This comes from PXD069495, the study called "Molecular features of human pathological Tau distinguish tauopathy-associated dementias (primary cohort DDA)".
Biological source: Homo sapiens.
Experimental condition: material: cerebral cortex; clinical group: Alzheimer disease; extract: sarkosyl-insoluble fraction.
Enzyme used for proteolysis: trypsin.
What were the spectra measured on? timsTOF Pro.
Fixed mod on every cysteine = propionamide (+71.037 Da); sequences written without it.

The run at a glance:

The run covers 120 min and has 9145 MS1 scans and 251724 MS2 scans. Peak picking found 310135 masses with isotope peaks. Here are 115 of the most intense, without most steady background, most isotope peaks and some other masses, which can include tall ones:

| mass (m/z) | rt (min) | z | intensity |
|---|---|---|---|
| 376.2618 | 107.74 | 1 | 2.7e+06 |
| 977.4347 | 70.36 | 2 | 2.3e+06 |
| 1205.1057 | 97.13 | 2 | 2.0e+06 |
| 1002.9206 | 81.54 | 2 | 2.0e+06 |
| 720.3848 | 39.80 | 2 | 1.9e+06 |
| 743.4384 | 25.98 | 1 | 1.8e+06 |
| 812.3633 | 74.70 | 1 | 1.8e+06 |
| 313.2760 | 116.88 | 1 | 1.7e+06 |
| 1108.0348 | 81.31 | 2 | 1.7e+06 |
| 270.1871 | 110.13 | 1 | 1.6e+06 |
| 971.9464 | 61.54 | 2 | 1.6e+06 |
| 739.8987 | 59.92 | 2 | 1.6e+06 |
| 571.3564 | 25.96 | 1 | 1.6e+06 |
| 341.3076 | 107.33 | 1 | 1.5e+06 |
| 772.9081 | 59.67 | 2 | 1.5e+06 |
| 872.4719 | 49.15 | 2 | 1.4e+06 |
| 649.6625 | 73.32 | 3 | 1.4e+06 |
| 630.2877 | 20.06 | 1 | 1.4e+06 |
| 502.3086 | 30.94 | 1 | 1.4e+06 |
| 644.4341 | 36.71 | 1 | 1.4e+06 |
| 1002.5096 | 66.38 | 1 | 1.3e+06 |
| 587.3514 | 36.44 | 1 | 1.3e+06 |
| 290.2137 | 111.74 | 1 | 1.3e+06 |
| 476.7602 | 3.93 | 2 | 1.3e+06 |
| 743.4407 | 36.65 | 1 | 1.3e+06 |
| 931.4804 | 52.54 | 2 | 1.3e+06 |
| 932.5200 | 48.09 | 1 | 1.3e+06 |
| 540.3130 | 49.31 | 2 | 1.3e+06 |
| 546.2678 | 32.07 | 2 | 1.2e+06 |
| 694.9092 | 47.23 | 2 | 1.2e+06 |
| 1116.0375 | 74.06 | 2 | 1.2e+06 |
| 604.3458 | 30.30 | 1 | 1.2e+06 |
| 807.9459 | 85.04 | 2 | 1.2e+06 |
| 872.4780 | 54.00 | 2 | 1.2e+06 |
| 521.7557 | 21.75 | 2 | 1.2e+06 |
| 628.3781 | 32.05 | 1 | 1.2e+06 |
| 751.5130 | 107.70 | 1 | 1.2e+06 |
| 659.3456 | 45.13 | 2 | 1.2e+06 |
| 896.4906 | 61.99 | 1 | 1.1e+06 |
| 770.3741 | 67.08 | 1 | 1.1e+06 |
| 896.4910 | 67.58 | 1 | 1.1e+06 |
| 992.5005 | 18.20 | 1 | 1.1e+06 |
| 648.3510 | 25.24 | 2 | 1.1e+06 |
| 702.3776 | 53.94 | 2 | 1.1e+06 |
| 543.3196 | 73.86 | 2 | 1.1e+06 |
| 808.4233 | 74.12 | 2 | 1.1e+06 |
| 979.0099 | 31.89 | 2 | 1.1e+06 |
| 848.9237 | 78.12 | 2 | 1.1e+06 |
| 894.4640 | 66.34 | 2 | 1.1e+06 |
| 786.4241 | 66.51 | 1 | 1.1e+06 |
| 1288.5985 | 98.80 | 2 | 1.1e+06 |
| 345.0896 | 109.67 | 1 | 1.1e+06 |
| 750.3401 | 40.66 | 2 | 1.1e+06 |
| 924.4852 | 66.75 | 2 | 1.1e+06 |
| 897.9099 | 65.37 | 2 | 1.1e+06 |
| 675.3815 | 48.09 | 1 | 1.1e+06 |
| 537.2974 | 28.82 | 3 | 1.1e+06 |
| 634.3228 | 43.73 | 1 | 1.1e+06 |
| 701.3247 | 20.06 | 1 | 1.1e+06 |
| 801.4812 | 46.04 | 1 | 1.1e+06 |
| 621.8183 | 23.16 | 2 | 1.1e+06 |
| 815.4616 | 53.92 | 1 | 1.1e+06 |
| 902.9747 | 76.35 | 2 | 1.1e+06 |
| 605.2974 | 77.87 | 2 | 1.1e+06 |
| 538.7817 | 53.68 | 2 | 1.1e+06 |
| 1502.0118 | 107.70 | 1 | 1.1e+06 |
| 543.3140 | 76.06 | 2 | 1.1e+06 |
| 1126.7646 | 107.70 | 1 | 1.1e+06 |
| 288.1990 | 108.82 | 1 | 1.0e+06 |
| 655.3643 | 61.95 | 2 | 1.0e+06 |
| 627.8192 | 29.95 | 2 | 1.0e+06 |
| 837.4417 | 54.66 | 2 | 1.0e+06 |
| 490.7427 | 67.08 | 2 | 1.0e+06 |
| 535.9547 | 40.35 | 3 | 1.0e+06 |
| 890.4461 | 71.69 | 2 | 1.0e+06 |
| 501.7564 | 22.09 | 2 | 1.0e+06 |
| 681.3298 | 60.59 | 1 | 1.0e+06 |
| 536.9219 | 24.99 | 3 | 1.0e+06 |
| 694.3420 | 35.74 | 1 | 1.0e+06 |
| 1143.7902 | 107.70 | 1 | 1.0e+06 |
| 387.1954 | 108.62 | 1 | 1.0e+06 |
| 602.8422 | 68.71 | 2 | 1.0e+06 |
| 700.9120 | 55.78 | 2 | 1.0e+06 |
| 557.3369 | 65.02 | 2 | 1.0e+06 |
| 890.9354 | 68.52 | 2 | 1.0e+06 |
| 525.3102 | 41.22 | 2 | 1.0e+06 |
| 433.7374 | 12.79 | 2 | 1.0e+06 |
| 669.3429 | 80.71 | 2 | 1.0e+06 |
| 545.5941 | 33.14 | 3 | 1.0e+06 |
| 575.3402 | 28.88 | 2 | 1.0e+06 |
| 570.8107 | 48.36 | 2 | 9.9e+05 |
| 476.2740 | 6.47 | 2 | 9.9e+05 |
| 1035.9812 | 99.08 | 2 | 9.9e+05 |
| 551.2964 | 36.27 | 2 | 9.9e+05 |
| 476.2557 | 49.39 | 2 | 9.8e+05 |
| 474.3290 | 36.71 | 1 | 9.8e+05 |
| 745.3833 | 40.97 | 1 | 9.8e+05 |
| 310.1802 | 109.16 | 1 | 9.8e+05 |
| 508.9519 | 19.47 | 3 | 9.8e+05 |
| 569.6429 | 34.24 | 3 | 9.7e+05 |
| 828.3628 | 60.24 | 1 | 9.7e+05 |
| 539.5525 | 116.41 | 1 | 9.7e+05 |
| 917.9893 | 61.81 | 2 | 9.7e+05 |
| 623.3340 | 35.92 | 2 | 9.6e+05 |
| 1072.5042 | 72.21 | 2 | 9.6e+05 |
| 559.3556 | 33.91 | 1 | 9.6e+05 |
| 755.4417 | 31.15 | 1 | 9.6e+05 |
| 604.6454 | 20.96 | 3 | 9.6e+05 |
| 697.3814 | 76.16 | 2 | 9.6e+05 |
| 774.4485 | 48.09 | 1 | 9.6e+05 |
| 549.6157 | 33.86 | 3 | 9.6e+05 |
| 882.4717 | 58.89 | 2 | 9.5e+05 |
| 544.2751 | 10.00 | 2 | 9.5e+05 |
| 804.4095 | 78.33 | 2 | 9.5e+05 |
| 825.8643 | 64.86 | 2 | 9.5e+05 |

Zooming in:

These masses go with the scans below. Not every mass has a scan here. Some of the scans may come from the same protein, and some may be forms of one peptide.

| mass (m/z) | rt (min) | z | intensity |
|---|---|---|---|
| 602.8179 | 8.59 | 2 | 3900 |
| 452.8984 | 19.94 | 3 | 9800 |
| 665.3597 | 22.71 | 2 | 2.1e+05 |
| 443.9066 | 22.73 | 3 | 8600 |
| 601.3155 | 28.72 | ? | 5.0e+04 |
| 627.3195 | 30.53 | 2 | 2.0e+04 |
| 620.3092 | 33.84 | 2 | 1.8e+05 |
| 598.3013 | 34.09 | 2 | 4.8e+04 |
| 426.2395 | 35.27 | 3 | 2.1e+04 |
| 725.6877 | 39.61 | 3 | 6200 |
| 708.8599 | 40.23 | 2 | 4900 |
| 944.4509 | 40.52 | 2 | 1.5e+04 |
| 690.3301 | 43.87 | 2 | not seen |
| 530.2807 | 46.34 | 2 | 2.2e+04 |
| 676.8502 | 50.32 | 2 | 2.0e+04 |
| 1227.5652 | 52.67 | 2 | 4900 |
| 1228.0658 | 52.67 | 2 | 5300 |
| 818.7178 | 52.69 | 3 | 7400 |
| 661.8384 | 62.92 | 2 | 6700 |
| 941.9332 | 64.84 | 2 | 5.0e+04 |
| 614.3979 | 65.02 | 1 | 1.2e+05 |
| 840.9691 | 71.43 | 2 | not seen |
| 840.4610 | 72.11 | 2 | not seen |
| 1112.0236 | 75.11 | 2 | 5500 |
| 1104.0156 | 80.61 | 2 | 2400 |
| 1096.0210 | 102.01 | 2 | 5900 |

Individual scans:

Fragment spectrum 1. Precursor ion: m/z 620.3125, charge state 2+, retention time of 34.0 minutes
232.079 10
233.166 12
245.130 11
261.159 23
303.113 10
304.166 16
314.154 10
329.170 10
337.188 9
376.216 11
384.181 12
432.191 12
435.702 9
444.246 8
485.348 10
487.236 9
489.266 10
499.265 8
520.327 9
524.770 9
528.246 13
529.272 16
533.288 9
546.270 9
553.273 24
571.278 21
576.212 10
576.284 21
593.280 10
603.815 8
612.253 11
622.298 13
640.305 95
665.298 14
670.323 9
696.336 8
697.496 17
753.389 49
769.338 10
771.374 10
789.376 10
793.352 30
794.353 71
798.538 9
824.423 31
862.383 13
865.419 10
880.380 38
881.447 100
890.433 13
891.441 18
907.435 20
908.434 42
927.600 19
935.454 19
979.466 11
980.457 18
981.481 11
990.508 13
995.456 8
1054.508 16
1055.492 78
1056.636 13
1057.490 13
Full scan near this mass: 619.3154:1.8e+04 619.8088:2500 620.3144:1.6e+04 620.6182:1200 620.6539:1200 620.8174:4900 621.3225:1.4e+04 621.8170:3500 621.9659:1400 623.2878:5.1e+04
Peak annotations: y4 at 553.273, y5 at 640.305, y6 at 753.389, y7 at 824.423, y8 at 881.447, y9 at 1055.492, y9(2+) at 528.246, b5 at 487.236, y5-H2O at 622.298, y10-NH3(2+) at 576.284, int CGA at 303.113
Sequences that fit: {"AICGAISTYNR": "99%"}
From: Prostaglandin reductase 1 (PTGR1, Q14914)

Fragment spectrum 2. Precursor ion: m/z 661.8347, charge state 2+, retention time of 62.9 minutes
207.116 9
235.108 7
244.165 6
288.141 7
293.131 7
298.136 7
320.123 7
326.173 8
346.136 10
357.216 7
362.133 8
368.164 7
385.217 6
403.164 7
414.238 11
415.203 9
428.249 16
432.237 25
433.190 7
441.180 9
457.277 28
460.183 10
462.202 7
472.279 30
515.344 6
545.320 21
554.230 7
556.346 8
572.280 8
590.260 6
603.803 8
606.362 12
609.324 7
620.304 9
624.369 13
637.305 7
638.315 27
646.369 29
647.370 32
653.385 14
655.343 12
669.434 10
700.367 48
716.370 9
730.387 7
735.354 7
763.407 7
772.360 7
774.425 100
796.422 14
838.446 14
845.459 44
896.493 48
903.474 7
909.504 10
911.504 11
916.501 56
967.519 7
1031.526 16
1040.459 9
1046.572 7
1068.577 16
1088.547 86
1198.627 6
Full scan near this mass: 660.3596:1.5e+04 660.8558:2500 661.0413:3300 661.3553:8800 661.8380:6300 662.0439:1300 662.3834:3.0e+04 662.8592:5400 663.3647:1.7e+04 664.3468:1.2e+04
Peak annotations: y3 at 432.237, y4 at 545.320, y5 at 646.369, y6 at 774.425, y7 at 845.459, y8 at 916.501, y9 at 1031.526, y10 at 1088.547, b2 at 235.108, b5-H2O at 460.183, a2 at 207.116, int FGD at 320.123, int AQTL at 414.238
Sequences that fit: {"SFGDAAQTLWAR": "99%"}
From: Disco-interacting protein 2 homolog B (DIP2B, Q9P265)

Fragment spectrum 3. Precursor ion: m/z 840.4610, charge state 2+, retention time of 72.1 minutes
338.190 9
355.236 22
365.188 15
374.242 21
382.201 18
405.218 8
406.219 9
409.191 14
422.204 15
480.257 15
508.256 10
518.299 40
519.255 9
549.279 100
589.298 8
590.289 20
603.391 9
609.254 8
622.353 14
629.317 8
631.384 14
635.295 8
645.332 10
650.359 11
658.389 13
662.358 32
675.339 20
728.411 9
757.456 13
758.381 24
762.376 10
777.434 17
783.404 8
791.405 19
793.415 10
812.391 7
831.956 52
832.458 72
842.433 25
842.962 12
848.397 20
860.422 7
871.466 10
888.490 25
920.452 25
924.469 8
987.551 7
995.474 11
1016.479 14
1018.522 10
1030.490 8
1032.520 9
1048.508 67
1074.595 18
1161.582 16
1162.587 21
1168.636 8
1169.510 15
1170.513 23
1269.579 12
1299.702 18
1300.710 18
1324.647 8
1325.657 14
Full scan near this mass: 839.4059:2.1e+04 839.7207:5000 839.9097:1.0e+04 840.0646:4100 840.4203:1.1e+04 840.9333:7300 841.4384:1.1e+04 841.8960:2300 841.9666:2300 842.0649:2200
Peak annotations: y4 at 374.242, y7 at 658.389, y8 at 757.456, b4 at 365.188, b5 at 422.204, b6 at 519.255, b7 at 590.289, b9-H2O at 758.381
Sequences that fit: {"[-17.0265]-QPGVGPASVM[+15.9949]VGNLVAGK": "90%"}
From: Disco-interacting protein 2 homolog B (DIP2B, Q9P265)
Likely co-fragmented peptide: GFGFVCFSSPEEATK (2+, m/z 838.89): b5 at 508.256, y8 at 848.397, y9 at 995.474, y10 at 1169.510

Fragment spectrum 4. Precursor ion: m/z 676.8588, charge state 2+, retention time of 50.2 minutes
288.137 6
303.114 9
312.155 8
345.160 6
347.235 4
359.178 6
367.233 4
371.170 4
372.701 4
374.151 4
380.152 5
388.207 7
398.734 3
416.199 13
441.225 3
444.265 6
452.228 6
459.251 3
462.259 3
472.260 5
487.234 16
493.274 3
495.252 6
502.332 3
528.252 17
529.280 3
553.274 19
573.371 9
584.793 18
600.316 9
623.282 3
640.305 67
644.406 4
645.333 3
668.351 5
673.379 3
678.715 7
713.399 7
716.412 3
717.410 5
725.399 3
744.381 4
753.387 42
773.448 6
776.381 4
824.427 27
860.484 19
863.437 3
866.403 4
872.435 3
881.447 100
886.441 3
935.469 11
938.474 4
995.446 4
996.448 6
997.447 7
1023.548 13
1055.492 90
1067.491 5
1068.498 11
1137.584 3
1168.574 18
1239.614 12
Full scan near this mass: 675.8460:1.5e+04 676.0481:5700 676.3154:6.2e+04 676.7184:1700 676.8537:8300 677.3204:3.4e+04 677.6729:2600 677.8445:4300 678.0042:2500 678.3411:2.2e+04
Relative to scan 1, this peptide measures about 113.09 Da heavier. The peaks in common include scan 1's y4, y5, y6, y7, y8, y9 and y9(2+). Moved by the same mass: that scan's b5 to 600.316 (b6 here).
Peak annotations: y3 at 452.228, y4 at 553.274, y5 at 640.305, y6 at 753.387, y7 at 824.427, y8 at 881.447, y8(2+) at 441.225, y9 at 1055.492, y9(2+) at 528.252, y10 at 1168.574, y10(2+) at 584.793, y11 at 1239.614, b4 at 472.260, b5 at 529.280, b6 at 600.316, b7 at 713.399, y5-NH3 at 623.282, y8-H2O at 863.437, a4 at 444.265, int IC at 288.137, int CGA at 303.114, int ICG at 345.160, int AICG at 416.199
Sequences that fit: {"IAICGAISTYNR": "99%"}
From: Prostaglandin reductase 1 (PTGR1, Q14914)

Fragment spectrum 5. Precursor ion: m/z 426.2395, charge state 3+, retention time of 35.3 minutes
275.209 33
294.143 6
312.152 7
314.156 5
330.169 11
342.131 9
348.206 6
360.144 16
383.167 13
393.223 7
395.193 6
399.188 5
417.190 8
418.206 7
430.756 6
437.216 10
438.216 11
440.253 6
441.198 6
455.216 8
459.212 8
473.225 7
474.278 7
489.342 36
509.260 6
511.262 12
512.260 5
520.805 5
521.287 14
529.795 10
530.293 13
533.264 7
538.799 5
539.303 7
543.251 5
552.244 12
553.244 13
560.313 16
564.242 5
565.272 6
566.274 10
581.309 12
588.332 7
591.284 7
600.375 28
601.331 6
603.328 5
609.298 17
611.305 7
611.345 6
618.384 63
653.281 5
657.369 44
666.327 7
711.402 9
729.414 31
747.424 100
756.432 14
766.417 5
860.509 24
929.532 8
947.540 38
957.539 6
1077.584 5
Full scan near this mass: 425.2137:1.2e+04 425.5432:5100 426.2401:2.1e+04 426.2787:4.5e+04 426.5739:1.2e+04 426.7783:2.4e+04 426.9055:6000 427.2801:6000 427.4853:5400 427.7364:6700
Peak annotations: y2 at 275.209, y4 at 489.342, y5 at 618.384, y6 at 747.424, y7 at 860.509, y7(2+) at 430.756, y8 at 947.540, y8(2+) at 474.278, y9(2+) at 538.799, y10(2+) at 588.332, b3 at 330.169, b4 at 417.190, y5-H2O at 600.375, y6-H2O at 729.414, y8-H2O at 929.532, y9-H2O(2+) at 529.795, b3-H2O at 312.152, b4-H2O at 399.188, int EET-H2O at 342.131, int EET at 360.144, int ESLE at 459.212, int LEET at 473.225, y9-H2O(2+)+i at 530.293, y9(2+)+i at 539.303
Sequences that fit: {"TVESLEETLKK": "99%"}
From: Prostaglandin reductase 1 (PTGR1, Q14914)

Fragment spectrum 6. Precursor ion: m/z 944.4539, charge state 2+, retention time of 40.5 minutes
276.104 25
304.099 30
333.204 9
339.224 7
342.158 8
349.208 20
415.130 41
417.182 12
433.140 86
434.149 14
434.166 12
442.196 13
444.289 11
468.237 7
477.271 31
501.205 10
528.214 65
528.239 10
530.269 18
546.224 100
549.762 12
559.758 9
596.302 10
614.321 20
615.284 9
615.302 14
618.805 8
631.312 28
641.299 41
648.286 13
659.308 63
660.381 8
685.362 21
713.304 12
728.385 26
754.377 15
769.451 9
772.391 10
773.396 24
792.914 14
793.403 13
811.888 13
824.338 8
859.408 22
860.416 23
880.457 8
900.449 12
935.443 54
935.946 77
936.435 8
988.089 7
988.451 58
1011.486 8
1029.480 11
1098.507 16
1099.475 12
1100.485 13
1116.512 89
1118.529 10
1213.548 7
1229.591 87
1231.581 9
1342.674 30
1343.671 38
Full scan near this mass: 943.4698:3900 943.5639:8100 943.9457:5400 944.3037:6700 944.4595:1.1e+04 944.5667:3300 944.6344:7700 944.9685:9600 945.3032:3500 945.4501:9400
Peak annotations: y3 at 349.208, y4 at 477.271, y5 at 614.321, y6 at 685.362, y7 at 859.408, y8 at 988.451, y9 at 1116.512, y10 at 1229.591, y10(2+) at 615.302, y11 at 1342.674, y12(2+) at 728.385, y13(2+) at 792.914, b2 at 304.099, b3 at 433.140, b4 at 546.224, b5 at 659.308, b6 at 772.391, b7 at 900.449, b8 at 1029.480, y9-H2O at 1098.507, y9-NH3 at 1099.475, y9-H2O(2+) at 549.762, b3-H2O at 415.130, b4-H2O at 528.214, b5-H2O at 641.299, b6-H2O at 754.377, b8-H2O at 1011.486, a2 at 276.104, a5 at 631.312, precursor-H2O(2+) at 935.443, precursor-NH3(2+) at 935.946, int CEL at 417.182, y7+i at 860.416, y9-NH3+i at 1100.485, y11+i at 1343.671
Sequences that fit: {"ECELLLQECAHQTTK": "99%"}
From: SEC14-like protein 2 (SEC14L2, O76054)

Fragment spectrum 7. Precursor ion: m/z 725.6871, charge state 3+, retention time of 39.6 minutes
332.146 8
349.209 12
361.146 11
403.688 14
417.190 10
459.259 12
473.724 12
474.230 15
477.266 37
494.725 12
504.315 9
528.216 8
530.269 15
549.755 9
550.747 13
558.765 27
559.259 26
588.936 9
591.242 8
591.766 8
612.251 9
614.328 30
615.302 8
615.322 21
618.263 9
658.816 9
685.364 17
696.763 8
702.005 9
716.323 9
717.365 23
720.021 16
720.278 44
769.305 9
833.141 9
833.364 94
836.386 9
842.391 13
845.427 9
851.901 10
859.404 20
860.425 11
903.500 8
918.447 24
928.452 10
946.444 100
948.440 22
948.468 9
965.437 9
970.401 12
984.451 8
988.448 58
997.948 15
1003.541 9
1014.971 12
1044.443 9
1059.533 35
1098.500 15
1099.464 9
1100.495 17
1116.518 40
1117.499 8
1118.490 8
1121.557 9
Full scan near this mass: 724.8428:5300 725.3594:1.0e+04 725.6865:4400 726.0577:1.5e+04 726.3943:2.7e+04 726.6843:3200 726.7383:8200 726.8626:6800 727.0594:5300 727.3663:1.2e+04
Compared with scan 6, the neutral mass is about 287.15 Da heavier. The peaks in common include scan 6's y3, y4, y5, y6, y7, y8, y9 and y10(2+). Shifted by that mass: scan 6's b2 to 591.242 (b4 here), b3 to 720.278 (b5 here), b4 to 833.364 (b6 here), b5 to 946.444 (b7 here), b6 to 1059.533 (b8 here).
Peak annotations: y3 at 349.209, y4 at 477.266, y5 at 614.328, y6 at 685.364, y7 at 859.404, y8 at 988.448, y8(2+) at 494.725, y9 at 1116.518, y9(2+) at 558.765, y10(2+) at 615.302, b3 at 417.190, b4 at 591.242, b5 at 720.278, b6 at 833.364, b7 at 946.444, b7(2+) at 473.724, b8 at 1059.533, b8(2+) at 530.269, b10(2+) at 658.816, b16(2+) at 1014.971, y4-H2O at 459.259, y7-NH3 at 842.391, y9-H2O at 1098.500, y9-NH3 at 1099.464, y9-H2O(2+) at 549.755, b7-H2O at 928.452, a7 at 918.447, precursor-NH3(3+) at 720.021
Sequences that fit: {"MRECELLLQECAHQTTK": "99%"}
From: SEC14-like protein 2 (SEC14L2, O76054)

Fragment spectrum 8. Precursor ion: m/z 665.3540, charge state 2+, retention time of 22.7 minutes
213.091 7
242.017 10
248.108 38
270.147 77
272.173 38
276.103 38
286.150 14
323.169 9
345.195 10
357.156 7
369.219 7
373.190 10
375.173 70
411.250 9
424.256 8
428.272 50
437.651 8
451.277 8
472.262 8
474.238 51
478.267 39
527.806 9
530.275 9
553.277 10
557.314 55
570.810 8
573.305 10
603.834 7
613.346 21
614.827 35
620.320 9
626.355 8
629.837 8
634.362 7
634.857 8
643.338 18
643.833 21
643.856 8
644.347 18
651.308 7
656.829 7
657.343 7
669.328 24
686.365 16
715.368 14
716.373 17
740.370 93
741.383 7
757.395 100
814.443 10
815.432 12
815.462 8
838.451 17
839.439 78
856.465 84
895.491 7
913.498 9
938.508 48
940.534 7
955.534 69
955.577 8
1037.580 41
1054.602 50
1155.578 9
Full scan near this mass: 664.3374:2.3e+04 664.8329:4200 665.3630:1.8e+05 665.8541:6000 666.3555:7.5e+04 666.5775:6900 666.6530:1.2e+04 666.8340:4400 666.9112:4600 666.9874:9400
Peak annotations: y2 at 272.173, y3 at 428.272, y4 at 557.314, y5 at 686.365, y6 at 757.395, y7 at 856.465, y8 at 955.534, y8(2+) at 478.267, y9 at 1054.602, y9(2+) at 527.806, y10(2+) at 614.827, b2 at 276.103, b3 at 375.173, b4 at 474.238, b5 at 573.305, b6 at 644.347, b10 at 1155.578, y3-NH3 at 411.250, y5-NH3 at 669.328, y6-NH3 at 740.370, y7-H2O at 838.451, y7-NH3 at 839.439, y8-NH3 at 938.508, y9-NH3 at 1037.580, b3-H2O at 357.156, a2 at 248.108, precursor-NH3(2+) at 656.829, int ER at 286.150, int CVV at 373.190, int CVVV at 472.262
Sequences that fit: {"TCVVVAEERPR": "99%"}
From: Disco-interacting protein 2 homolog B (DIP2B, Q9P265) (or a close relative)

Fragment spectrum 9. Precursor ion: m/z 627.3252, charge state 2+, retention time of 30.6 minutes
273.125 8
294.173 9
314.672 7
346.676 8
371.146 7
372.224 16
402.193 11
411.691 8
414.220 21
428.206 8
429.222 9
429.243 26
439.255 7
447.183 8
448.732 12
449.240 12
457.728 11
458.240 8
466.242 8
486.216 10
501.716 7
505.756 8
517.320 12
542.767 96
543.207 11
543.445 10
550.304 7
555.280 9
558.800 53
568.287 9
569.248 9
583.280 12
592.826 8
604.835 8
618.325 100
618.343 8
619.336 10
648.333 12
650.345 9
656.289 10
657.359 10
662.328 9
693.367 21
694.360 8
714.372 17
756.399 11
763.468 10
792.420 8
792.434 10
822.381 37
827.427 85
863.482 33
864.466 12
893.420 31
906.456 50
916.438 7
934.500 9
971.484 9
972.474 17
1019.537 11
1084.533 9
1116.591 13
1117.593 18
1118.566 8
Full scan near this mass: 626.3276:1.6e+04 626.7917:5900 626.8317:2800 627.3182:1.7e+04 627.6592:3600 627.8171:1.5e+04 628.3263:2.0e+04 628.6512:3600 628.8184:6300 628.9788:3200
Peak annotations: y8 at 906.456, y9 at 1019.537, y10 at 1116.591, y10(2+) at 558.800, precursor-H2O(2+) at 618.325, int PIDI at 439.255, y10+i at 1117.593
Sequences that fit: {"HPIDIETSVSR": "65%"}
From: Disco-interacting protein 2 homolog B (DIP2B, Q9P265), if the peptide is right

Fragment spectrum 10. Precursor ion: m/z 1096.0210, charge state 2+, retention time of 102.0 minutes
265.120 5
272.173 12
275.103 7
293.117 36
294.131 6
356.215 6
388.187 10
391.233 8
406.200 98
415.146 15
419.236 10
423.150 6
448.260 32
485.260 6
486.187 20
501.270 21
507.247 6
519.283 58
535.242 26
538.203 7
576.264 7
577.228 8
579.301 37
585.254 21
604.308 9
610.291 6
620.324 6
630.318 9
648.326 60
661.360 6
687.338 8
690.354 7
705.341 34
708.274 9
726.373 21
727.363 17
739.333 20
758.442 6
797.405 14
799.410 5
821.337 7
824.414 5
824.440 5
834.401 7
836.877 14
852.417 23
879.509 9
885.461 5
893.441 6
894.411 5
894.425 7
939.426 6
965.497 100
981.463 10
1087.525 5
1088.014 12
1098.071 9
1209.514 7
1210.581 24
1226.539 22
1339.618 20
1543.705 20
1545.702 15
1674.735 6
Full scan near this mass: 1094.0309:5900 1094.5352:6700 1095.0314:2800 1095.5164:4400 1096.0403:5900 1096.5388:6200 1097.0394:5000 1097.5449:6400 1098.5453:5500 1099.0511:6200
Peak annotations: y3 at 391.233, y4 at 448.260, y5 at 579.301, y6 at 726.373, y7 at 797.405, y9 at 965.497, y11 at 1210.581, y12 at 1339.618, y14 at 1543.705, y15(2+) at 836.877, b2 at 293.117, b3 at 406.200, b4 at 519.283, b5 at 648.326, b6 at 705.341, b7 at 852.417, b8 at 981.463, b10 at 1226.539, b2-H2O at 275.103, b3-H2O at 388.187, b4-H2O at 501.270, b5-H2O at 630.318, b6-H2O at 687.338, b7-H2O at 834.401, b10-NH3 at 1209.514, a2 at 265.120, precursor-NH3(2+) at 1087.525
Sequences that fit: {"EYIIEGFENMPAAFMGMLK": "99%"}
From: Prostaglandin reductase 1 (PTGR1, Q14914)

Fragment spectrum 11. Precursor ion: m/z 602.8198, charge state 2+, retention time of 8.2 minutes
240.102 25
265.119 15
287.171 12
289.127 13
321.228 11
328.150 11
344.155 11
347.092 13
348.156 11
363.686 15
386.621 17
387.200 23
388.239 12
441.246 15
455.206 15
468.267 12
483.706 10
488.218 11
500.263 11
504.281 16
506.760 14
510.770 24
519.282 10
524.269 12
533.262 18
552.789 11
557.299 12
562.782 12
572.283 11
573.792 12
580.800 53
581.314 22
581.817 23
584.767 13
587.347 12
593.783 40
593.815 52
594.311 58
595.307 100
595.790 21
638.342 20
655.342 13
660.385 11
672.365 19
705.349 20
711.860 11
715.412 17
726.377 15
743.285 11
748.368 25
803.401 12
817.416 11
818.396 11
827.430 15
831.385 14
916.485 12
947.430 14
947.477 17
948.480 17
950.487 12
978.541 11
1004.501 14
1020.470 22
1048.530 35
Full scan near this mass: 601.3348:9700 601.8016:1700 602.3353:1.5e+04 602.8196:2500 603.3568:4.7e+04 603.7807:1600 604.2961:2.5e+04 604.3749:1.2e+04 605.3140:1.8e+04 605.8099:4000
Peak annotations: y5 at 533.262, y7 at 705.349, y9 at 947.477, y10 at 1048.530, b3 at 387.200, b6 at 672.365, y3-NH3 at 344.155, b6-NH3 at 655.342, b7-NH3 at 726.377, b7-NH3(2+) at 363.686, b8-NH3 at 827.430, b10-H2O(2+) at 506.760, precursor-H2O(2+) at 593.815, precursor-NH3(2+) at 594.311, y9+i at 948.480
Sequences that fit: {"RTELTAATGER": "99%"}
From: Disco-interacting protein 2 homolog B (DIP2B, Q9P265)

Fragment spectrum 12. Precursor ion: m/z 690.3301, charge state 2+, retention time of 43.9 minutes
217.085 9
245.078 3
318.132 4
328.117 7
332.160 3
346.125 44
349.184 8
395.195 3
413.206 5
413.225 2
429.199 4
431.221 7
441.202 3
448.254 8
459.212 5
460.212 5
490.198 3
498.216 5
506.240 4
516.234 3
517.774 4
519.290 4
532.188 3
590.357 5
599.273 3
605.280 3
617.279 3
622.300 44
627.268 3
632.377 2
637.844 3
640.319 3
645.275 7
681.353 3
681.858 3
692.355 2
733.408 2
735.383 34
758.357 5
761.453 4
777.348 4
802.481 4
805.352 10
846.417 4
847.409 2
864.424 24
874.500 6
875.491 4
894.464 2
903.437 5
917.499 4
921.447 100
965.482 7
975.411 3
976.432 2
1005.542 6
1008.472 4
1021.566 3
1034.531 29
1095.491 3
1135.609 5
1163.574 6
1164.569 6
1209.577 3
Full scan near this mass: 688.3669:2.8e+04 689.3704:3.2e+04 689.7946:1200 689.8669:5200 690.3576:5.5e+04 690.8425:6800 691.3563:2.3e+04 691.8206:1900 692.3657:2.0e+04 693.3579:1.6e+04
Peak annotations: y3 at 349.184, y4 at 448.254, y5 at 622.300, y6 at 735.383, y7 at 864.424, y8 at 921.447, y9 at 1034.531, y9(2+) at 517.774, y10 at 1163.574, b2 at 217.085, b3 at 346.125, b4 at 459.212, b5 at 516.234, b6 at 645.275, b7 at 758.357, y3-NH3 at 332.160, y4-NH3 at 431.221, y5-NH3 at 605.280, y7-H2O at 846.417, y7-NH3 at 847.409, y8-H2O at 903.437, b3-H2O at 328.117, b4-H2O at 441.202, b5-H2O at 498.216, b6-H2O at 627.268, a3 at 318.132, a6 at 617.279, int DE at 245.078, int EIGE at 429.199, y10+i at 1164.569
Sequences that fit: {"TDEIGEICVSSR": "99%"}
From: Disco-interacting protein 2 homolog B (DIP2B, Q9P265)

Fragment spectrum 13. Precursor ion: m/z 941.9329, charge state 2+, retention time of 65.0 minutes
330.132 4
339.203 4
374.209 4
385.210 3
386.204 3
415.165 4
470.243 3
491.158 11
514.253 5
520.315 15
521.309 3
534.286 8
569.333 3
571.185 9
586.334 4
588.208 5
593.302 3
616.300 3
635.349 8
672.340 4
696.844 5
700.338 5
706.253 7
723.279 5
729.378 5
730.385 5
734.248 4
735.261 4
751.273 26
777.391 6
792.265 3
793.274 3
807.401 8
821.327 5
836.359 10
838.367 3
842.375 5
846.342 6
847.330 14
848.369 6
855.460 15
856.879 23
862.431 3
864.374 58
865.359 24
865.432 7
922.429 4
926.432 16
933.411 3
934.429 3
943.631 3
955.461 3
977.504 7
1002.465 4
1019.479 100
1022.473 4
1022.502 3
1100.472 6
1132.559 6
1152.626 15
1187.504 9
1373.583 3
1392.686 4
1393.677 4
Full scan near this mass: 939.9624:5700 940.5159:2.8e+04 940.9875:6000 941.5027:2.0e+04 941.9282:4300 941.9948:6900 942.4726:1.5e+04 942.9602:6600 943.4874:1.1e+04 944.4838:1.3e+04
Peak annotations: y4 at 520.315, y5 at 635.349, y15(2+) at 856.879, b4 at 339.203, b5 at 470.243, b8 at 842.375, y15-NH3(2+) at 848.369, precursor-NH3(2+) at 933.411
Sequences that fit: {"GLPAMDEQSMTSDPYIK": "90%", "SCDNPYIPNGDYSPLR via the M+1 peak": "5%"}
More than one peptide fits the precursor and some of the fragments.
From: Synaptotagmin-4 (SYT4, Q9H2B2)

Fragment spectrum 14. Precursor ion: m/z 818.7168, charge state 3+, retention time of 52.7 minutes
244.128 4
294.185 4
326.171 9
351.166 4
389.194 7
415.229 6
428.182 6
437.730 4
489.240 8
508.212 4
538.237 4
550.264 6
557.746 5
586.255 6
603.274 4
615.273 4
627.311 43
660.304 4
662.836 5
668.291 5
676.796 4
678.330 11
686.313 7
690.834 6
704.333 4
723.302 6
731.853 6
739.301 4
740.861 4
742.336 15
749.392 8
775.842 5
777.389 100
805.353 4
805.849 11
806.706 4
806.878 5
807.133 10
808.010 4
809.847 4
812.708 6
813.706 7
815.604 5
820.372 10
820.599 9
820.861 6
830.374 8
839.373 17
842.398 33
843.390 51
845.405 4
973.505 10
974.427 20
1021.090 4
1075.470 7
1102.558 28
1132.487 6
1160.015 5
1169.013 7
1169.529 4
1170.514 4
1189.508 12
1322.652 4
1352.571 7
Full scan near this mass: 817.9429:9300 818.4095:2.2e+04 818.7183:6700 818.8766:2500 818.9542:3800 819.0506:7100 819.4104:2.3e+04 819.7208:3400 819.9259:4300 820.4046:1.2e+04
Peak annotations: y4 at 415.229, y6 at 627.311, y7 at 742.336, y8 at 843.390, y9 at 974.427, y10 at 1075.470, y10(2+) at 538.237, y11 at 1132.487, y12 at 1189.508, y13 at 1352.571, y13(2+) at 676.796, y16(2+) at 839.373, b5 at 550.264, b6 at 678.330, b7 at 777.389, b7(2+) at 389.194, b8(2+) at 437.730, b9 at 973.505, b10 at 1102.558, b12 at 1322.652, b14(2+) at 740.861, y11-H2O(2+) at 557.746, y12-H2O(2+) at 586.255, y13-NH3(2+) at 668.291, y16-H2O(2+) at 830.374, b6-H2O at 660.304, b14-H2O(2+) at 731.853, a7 at 749.392, precursor-H2O(3+) at 812.708, int PVE at 326.171, int PVEYGG at 603.274
Sequences that fit: {"HISPDQVPVEYGGTMTDPDGNPK": "99%"}
From: SEC14-like protein 2 (SEC14L2, O76054)

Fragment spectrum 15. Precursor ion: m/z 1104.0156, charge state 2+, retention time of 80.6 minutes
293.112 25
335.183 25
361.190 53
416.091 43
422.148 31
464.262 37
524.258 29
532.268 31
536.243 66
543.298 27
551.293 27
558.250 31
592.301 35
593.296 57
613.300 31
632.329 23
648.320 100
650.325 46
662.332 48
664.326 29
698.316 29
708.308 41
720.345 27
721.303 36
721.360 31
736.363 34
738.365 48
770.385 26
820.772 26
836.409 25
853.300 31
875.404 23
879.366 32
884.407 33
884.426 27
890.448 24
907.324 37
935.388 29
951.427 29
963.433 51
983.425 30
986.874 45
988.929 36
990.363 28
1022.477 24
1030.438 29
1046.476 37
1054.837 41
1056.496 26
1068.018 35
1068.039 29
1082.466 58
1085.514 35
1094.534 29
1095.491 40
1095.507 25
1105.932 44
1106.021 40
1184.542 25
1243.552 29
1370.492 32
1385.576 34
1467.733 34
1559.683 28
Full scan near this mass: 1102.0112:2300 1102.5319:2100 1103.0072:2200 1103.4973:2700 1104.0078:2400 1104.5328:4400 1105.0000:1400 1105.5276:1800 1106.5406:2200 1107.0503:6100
Peak annotations: y8 at 884.426, y14 at 1559.683, b2 at 293.112, b5 at 648.320, b9 at 1095.507, b8-H2O at 963.433
Sequences that fit: {"EYIIEGFENMPAAFM[+15.9949]GMLK": "35%", "EYIIEGFENMPAAFMGM[+15.9949]LK": "20%"}
Positional isomers that this scan does not fully resolve.
From: Prostaglandin reductase 1 (PTGR1, Q14914), if the peptide is right

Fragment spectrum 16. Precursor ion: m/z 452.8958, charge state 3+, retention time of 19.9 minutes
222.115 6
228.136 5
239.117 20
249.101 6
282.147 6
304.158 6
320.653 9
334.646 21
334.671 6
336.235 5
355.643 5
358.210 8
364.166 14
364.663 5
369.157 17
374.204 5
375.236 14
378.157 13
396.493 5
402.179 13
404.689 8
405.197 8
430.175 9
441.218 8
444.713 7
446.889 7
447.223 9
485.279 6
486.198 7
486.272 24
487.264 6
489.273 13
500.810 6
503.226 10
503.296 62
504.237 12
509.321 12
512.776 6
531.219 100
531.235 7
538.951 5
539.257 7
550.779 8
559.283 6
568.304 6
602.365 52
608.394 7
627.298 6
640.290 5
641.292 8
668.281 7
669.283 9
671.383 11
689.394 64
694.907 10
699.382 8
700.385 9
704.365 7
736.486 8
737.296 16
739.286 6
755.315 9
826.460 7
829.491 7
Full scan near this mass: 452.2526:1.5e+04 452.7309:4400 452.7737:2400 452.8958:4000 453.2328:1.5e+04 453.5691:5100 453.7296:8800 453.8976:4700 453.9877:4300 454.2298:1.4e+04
Peak annotations: y3 at 375.236, y4 at 503.296, y5 at 602.365, y6 at 689.394, y7 at 826.460, y9(2+) at 550.779, b4 at 531.219, b5 at 668.281, b5(2+) at 334.646, b6 at 755.315, b6(2+) at 378.157, y3-NH3 at 358.210, y4-H2O at 485.279, y4-NH3 at 486.272, y6-H2O at 671.383, b2-H2O at 239.117, b3-H2O at 402.179, b6-H2O at 737.296, b6-H2O(2+) at 369.157, b9-H2O(2+) at 539.257, a4 at 503.226, a5 at 640.290, precursor-H2O(3+) at 446.889, precursor-NH3(3+) at 447.223, int VQ at 228.136, int E[-18.0106]H at 249.101
Sequences that fit: {"QQYE[-18.0106]HSVQISR": "90%"}
From: SEC14-like protein 2 (SEC14L2, O76054)

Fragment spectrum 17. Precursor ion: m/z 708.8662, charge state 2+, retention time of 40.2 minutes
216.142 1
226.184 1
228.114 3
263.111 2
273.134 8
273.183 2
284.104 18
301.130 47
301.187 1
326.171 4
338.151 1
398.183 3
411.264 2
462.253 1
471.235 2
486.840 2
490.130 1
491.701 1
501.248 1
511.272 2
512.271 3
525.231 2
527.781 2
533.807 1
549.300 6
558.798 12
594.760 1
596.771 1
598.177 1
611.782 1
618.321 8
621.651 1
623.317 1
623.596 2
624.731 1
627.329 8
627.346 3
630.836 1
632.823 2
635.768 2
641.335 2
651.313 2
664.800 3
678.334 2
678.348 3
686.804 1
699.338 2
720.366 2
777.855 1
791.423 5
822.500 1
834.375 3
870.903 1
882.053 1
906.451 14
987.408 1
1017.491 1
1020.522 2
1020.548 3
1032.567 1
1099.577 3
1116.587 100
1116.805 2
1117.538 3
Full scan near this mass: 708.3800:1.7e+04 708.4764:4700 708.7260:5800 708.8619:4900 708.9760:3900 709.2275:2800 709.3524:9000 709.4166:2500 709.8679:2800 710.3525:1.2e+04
Peak annotations: y5 at 549.300, y6 at 678.348, y7 at 791.423, y8 at 906.451, y10 at 1116.587, y10(2+) at 558.798, y11(2+) at 627.329, b2 at 301.130, b3 at 398.183, b4 at 511.272, y10-NH3 at 1099.577, y11-H2O(2+) at 618.321, a2 at 273.134, int PID at 326.171
Sequences that fit: {"YHPIDIETSVSR": "99%"}
From: Disco-interacting protein 2 homolog B (DIP2B, Q9P265)

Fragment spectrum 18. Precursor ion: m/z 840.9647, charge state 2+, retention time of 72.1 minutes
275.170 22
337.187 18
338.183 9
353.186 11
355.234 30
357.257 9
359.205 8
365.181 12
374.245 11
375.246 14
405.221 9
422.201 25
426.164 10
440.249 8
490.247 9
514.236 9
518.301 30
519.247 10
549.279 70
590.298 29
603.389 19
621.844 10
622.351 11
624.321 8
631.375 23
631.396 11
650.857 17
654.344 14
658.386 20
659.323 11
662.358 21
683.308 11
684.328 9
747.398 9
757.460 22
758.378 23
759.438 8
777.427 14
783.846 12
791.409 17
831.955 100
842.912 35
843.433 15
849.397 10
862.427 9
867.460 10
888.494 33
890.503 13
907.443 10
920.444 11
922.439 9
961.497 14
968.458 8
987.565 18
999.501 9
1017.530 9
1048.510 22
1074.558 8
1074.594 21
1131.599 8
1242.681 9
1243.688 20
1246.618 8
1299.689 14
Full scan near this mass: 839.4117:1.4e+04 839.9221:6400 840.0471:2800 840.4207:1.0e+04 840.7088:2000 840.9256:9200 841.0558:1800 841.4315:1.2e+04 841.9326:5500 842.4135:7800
Peak annotations: y3 at 275.170, y7 at 658.386, y8 at 757.460, y9 at 888.494, y10 at 987.565, y11 at 1074.594, y13 at 1242.681, y13(2+) at 621.844, b4-NH3 at 365.181, b5-NH3 at 422.201, b7-NH3 at 590.298, precursor-H2O(2+) at 831.955, y13(2+)+i at 622.351
Sequences that fit: {"QPGVGPASVMVGNLVAGK": "99%"}
From: Disco-interacting protein 2 homolog B (DIP2B, Q9P265)

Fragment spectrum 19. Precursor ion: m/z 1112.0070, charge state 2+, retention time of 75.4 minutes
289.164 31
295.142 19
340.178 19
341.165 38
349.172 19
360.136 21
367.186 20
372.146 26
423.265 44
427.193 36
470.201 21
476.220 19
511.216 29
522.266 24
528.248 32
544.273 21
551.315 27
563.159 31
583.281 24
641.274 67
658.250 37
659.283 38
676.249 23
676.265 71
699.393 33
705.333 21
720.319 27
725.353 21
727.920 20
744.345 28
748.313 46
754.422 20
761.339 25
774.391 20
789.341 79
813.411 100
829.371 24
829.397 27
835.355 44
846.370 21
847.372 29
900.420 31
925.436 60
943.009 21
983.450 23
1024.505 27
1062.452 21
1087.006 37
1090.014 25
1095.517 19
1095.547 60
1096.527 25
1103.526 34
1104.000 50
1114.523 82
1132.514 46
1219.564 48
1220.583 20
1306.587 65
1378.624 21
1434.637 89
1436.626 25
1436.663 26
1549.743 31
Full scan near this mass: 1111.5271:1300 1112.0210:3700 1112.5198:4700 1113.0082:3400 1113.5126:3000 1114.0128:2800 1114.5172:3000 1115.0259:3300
Peak annotations: y7 at 829.397, y8 at 900.420, b6 at 705.333, b9 at 1095.517, b11-NH3 at 1306.587, b9+i at 1096.527
Sequences that fit: {"EYIIEGFENMPAAFM[+15.9949]GM[+15.9949]LK": "40%", "EYIIEGFENM[+15.9949]PAAFM[+15.9949]GMLK": "10%", "EYIIEGFENM[+15.9949]PAAFMGM[+15.9949]LK": "5%"}
Positional isomers that this scan does not fully resolve.
From: Prostaglandin reductase 1 (PTGR1, Q14914), if the peptide is right

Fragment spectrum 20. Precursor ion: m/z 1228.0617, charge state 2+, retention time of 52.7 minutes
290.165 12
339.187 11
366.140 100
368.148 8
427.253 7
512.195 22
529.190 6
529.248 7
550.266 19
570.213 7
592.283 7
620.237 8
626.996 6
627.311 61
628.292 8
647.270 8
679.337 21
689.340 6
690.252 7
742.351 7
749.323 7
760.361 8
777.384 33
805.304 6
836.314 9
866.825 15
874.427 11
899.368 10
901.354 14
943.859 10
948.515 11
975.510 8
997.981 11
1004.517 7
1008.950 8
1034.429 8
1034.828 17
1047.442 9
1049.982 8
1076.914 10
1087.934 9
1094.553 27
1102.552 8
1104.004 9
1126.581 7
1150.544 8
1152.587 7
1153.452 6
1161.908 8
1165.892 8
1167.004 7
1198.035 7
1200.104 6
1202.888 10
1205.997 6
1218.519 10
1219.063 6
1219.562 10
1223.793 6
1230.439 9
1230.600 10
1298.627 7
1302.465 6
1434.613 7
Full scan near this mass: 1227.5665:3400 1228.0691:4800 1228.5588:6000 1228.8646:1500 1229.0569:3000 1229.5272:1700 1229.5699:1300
Peak annotations: no ion series assigned
Sequences that fit: unassigned

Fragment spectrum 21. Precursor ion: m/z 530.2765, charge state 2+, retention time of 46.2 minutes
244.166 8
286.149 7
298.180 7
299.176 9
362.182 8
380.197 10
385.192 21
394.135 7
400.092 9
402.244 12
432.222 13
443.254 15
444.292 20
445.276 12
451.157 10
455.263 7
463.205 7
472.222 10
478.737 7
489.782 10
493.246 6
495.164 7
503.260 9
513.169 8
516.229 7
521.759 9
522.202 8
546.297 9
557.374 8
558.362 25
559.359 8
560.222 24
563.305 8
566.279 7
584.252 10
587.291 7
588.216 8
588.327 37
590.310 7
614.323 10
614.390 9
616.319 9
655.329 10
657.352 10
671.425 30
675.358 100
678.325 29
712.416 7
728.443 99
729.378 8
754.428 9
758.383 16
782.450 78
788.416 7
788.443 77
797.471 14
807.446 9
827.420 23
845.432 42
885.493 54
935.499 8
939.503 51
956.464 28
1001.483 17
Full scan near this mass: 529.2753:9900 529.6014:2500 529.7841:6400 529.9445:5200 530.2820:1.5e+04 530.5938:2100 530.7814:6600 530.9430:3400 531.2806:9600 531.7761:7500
Peak annotations: y3 at 402.244, y4 at 588.327, y5 at 675.358, y6 at 788.443, y7 at 885.493, y7(2+) at 443.254, b3 at 385.192, b4 at 472.222, y2-NH3 at 286.149, y5-H2O at 657.352, precursor-NH3(2+) at 521.759
Sequences that fit: {"CPLSWVQR": "99%"}
From: Disco-interacting protein 2 homolog B (DIP2B, Q9P265)

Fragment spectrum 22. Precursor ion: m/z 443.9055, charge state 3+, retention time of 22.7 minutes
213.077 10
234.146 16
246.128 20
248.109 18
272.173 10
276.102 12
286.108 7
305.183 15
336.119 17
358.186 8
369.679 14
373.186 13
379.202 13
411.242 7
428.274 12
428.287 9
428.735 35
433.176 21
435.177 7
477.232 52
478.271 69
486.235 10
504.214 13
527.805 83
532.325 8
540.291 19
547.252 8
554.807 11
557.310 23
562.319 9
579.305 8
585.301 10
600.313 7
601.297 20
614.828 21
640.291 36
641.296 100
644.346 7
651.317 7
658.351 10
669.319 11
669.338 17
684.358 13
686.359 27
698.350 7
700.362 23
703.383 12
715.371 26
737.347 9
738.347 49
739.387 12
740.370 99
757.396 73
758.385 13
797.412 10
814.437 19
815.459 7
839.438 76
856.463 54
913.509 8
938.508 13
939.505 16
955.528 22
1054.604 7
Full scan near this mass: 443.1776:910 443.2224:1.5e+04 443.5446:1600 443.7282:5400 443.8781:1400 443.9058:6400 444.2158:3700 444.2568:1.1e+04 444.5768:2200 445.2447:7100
The same neutral mass as scan 8, at another charge and at about the same time. The peaks in common include scan 8's y5, y6, y7, y8, y8(2+), y9, y9(2+) and y10(2+).
Peak annotations: y2 at 272.173, y3 at 428.274, y5 at 686.359, y6 at 757.396, y6(2+) at 379.202, y7 at 856.463, y7(2+) at 428.735, y8 at 955.528, y8(2+) at 478.271, y9 at 1054.604, y9(2+) at 527.805, y10(2+) at 614.828, b2 at 276.102, b6 at 644.346, y4-NH3 at 540.291, y5-NH3 at 669.338, y6-H2O at 739.387, y6-NH3 at 740.370, y7-NH3 at 839.438, y8-NH3 at 938.508, a2 at 248.109, int AEER at 486.235
Sequences that fit: {"TCVVVAEERPR": "99%"}
From: Disco-interacting protein 2 homolog B (DIP2B, Q9P265) (or a close relative)

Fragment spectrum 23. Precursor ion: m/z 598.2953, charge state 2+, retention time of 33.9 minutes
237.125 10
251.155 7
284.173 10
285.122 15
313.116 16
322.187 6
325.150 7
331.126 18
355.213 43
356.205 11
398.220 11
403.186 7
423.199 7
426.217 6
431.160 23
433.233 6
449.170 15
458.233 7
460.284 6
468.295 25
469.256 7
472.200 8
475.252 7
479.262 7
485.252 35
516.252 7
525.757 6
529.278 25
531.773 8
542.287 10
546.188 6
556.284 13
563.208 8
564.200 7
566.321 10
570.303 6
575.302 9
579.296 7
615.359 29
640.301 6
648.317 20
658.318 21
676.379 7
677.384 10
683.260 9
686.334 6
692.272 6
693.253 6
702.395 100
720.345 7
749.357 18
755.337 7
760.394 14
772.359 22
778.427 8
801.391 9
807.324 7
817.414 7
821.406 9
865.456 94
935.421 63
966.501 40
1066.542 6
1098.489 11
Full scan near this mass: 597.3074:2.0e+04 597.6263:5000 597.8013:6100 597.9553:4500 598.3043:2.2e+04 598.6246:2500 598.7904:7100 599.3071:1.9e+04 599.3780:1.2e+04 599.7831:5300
Peak annotations: y3 at 355.213, y4 at 468.295, y5 at 615.359, y6 at 702.395, y7 at 865.456, y7(2+) at 433.233, y8 at 966.501, b3 at 331.126, y8-NH3(2+) at 475.252, y9-H2O(2+) at 531.773, b3-H2O at 313.116, b5-H2O at 563.208, b5-NH3 at 564.200, int IHA at 322.187, int FIH at 398.220, int FIHA at 469.256, int SFIH at 485.252
Sequences that fit: {"DNTYSFIHAK": "99%"}
From: SEC14-like protein 2 (SEC14L2, O76054)

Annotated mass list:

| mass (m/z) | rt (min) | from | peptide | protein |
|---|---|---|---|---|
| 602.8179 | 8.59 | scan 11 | RTELTAATGER | DIP2B |
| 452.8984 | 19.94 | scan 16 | QQYE[-18.0106]HSVQISR | SEC14L2 |
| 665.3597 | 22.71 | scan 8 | TCVVVAEERPR | DIP2B (or a close relative) |
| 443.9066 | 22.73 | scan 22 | TCVVVAEERPR | DIP2B (or a close relative) |
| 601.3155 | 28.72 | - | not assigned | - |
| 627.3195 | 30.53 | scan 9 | HPIDIETSVSR (uncertain) | DIP2B, if the peptide is right |
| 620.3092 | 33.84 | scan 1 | AICGAISTYNR | PTGR1 |
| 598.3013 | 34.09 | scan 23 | DNTYSFIHAK | SEC14L2 |
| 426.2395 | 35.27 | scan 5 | TVESLEETLKK | PTGR1 |
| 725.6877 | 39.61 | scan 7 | MRECELLLQECAHQTTK | SEC14L2 |
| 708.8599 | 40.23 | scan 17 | YHPIDIETSVSR | DIP2B |
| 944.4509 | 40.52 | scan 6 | ECELLLQECAHQTTK | SEC14L2 |
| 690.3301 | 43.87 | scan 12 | TDEIGEICVSSR | DIP2B |
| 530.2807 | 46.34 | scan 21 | CPLSWVQR | DIP2B |
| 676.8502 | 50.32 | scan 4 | IAICGAISTYNR | PTGR1 |
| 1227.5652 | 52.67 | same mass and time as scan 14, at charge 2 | HISPDQVPVEYGGTMTDPDGNPK | SEC14L2 |
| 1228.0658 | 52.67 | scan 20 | not assigned | - |
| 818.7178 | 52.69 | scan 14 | HISPDQVPVEYGGTMTDPDGNPK | SEC14L2 |
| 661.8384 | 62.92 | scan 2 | SFGDAAQTLWAR | DIP2B |
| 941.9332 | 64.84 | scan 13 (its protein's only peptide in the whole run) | GLPAMDEQSMTSDPYIK | SYT4 (rests on one peptide) |
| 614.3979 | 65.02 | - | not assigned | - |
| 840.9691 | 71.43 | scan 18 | QPGVGPASVMVGNLVAGK | DIP2B |
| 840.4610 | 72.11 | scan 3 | [-17.0265]-QPGVGPASVM[+15.9949]VGNLVAGK | DIP2B |
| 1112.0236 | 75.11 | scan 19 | EYIIEGFENMPAAFM[+15.9949]GM[+15.9949]LK (only a guess) | PTGR1, if the peptide is right |
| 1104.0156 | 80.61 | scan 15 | EYIIEGFENMPAAFM[+15.9949]GMLK (only a guess) | PTGR1, if the peptide is right |
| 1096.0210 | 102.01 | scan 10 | EYIIEGFENMPAAFMGMLK | PTGR1 |

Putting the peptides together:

- Scans 1, 4, 5 and 10: 4 peptides of Prostaglandin reductase 1 (PTGR1, Q14914). These scans cover residues 195-205, 236-247 and 300-318 of its 329 residues. Scans 15 and 19 may belong here too.
- Scans 2, 3, 8, 11, 12, 17, 18, 21 and 22: 7 peptides of Disco-interacting protein 2 homolog B (DIP2B, Q9P265). These scans cover residues 592-599, 746-757, 949-966, 1281-1291, 1423-1434, 1443-1453 and 1474-1485 of its 1576 residues. 1 of the peptides could also come from a close relative. Scan 9 may belong here too.
- Scans 6, 7, 14, 16 and 23: 5 peptides of SEC14-like protein 2 (SEC14L2, O76054). These scans cover residues 125-141, 231-253, 276-286 and 366-375 of its 403 residues.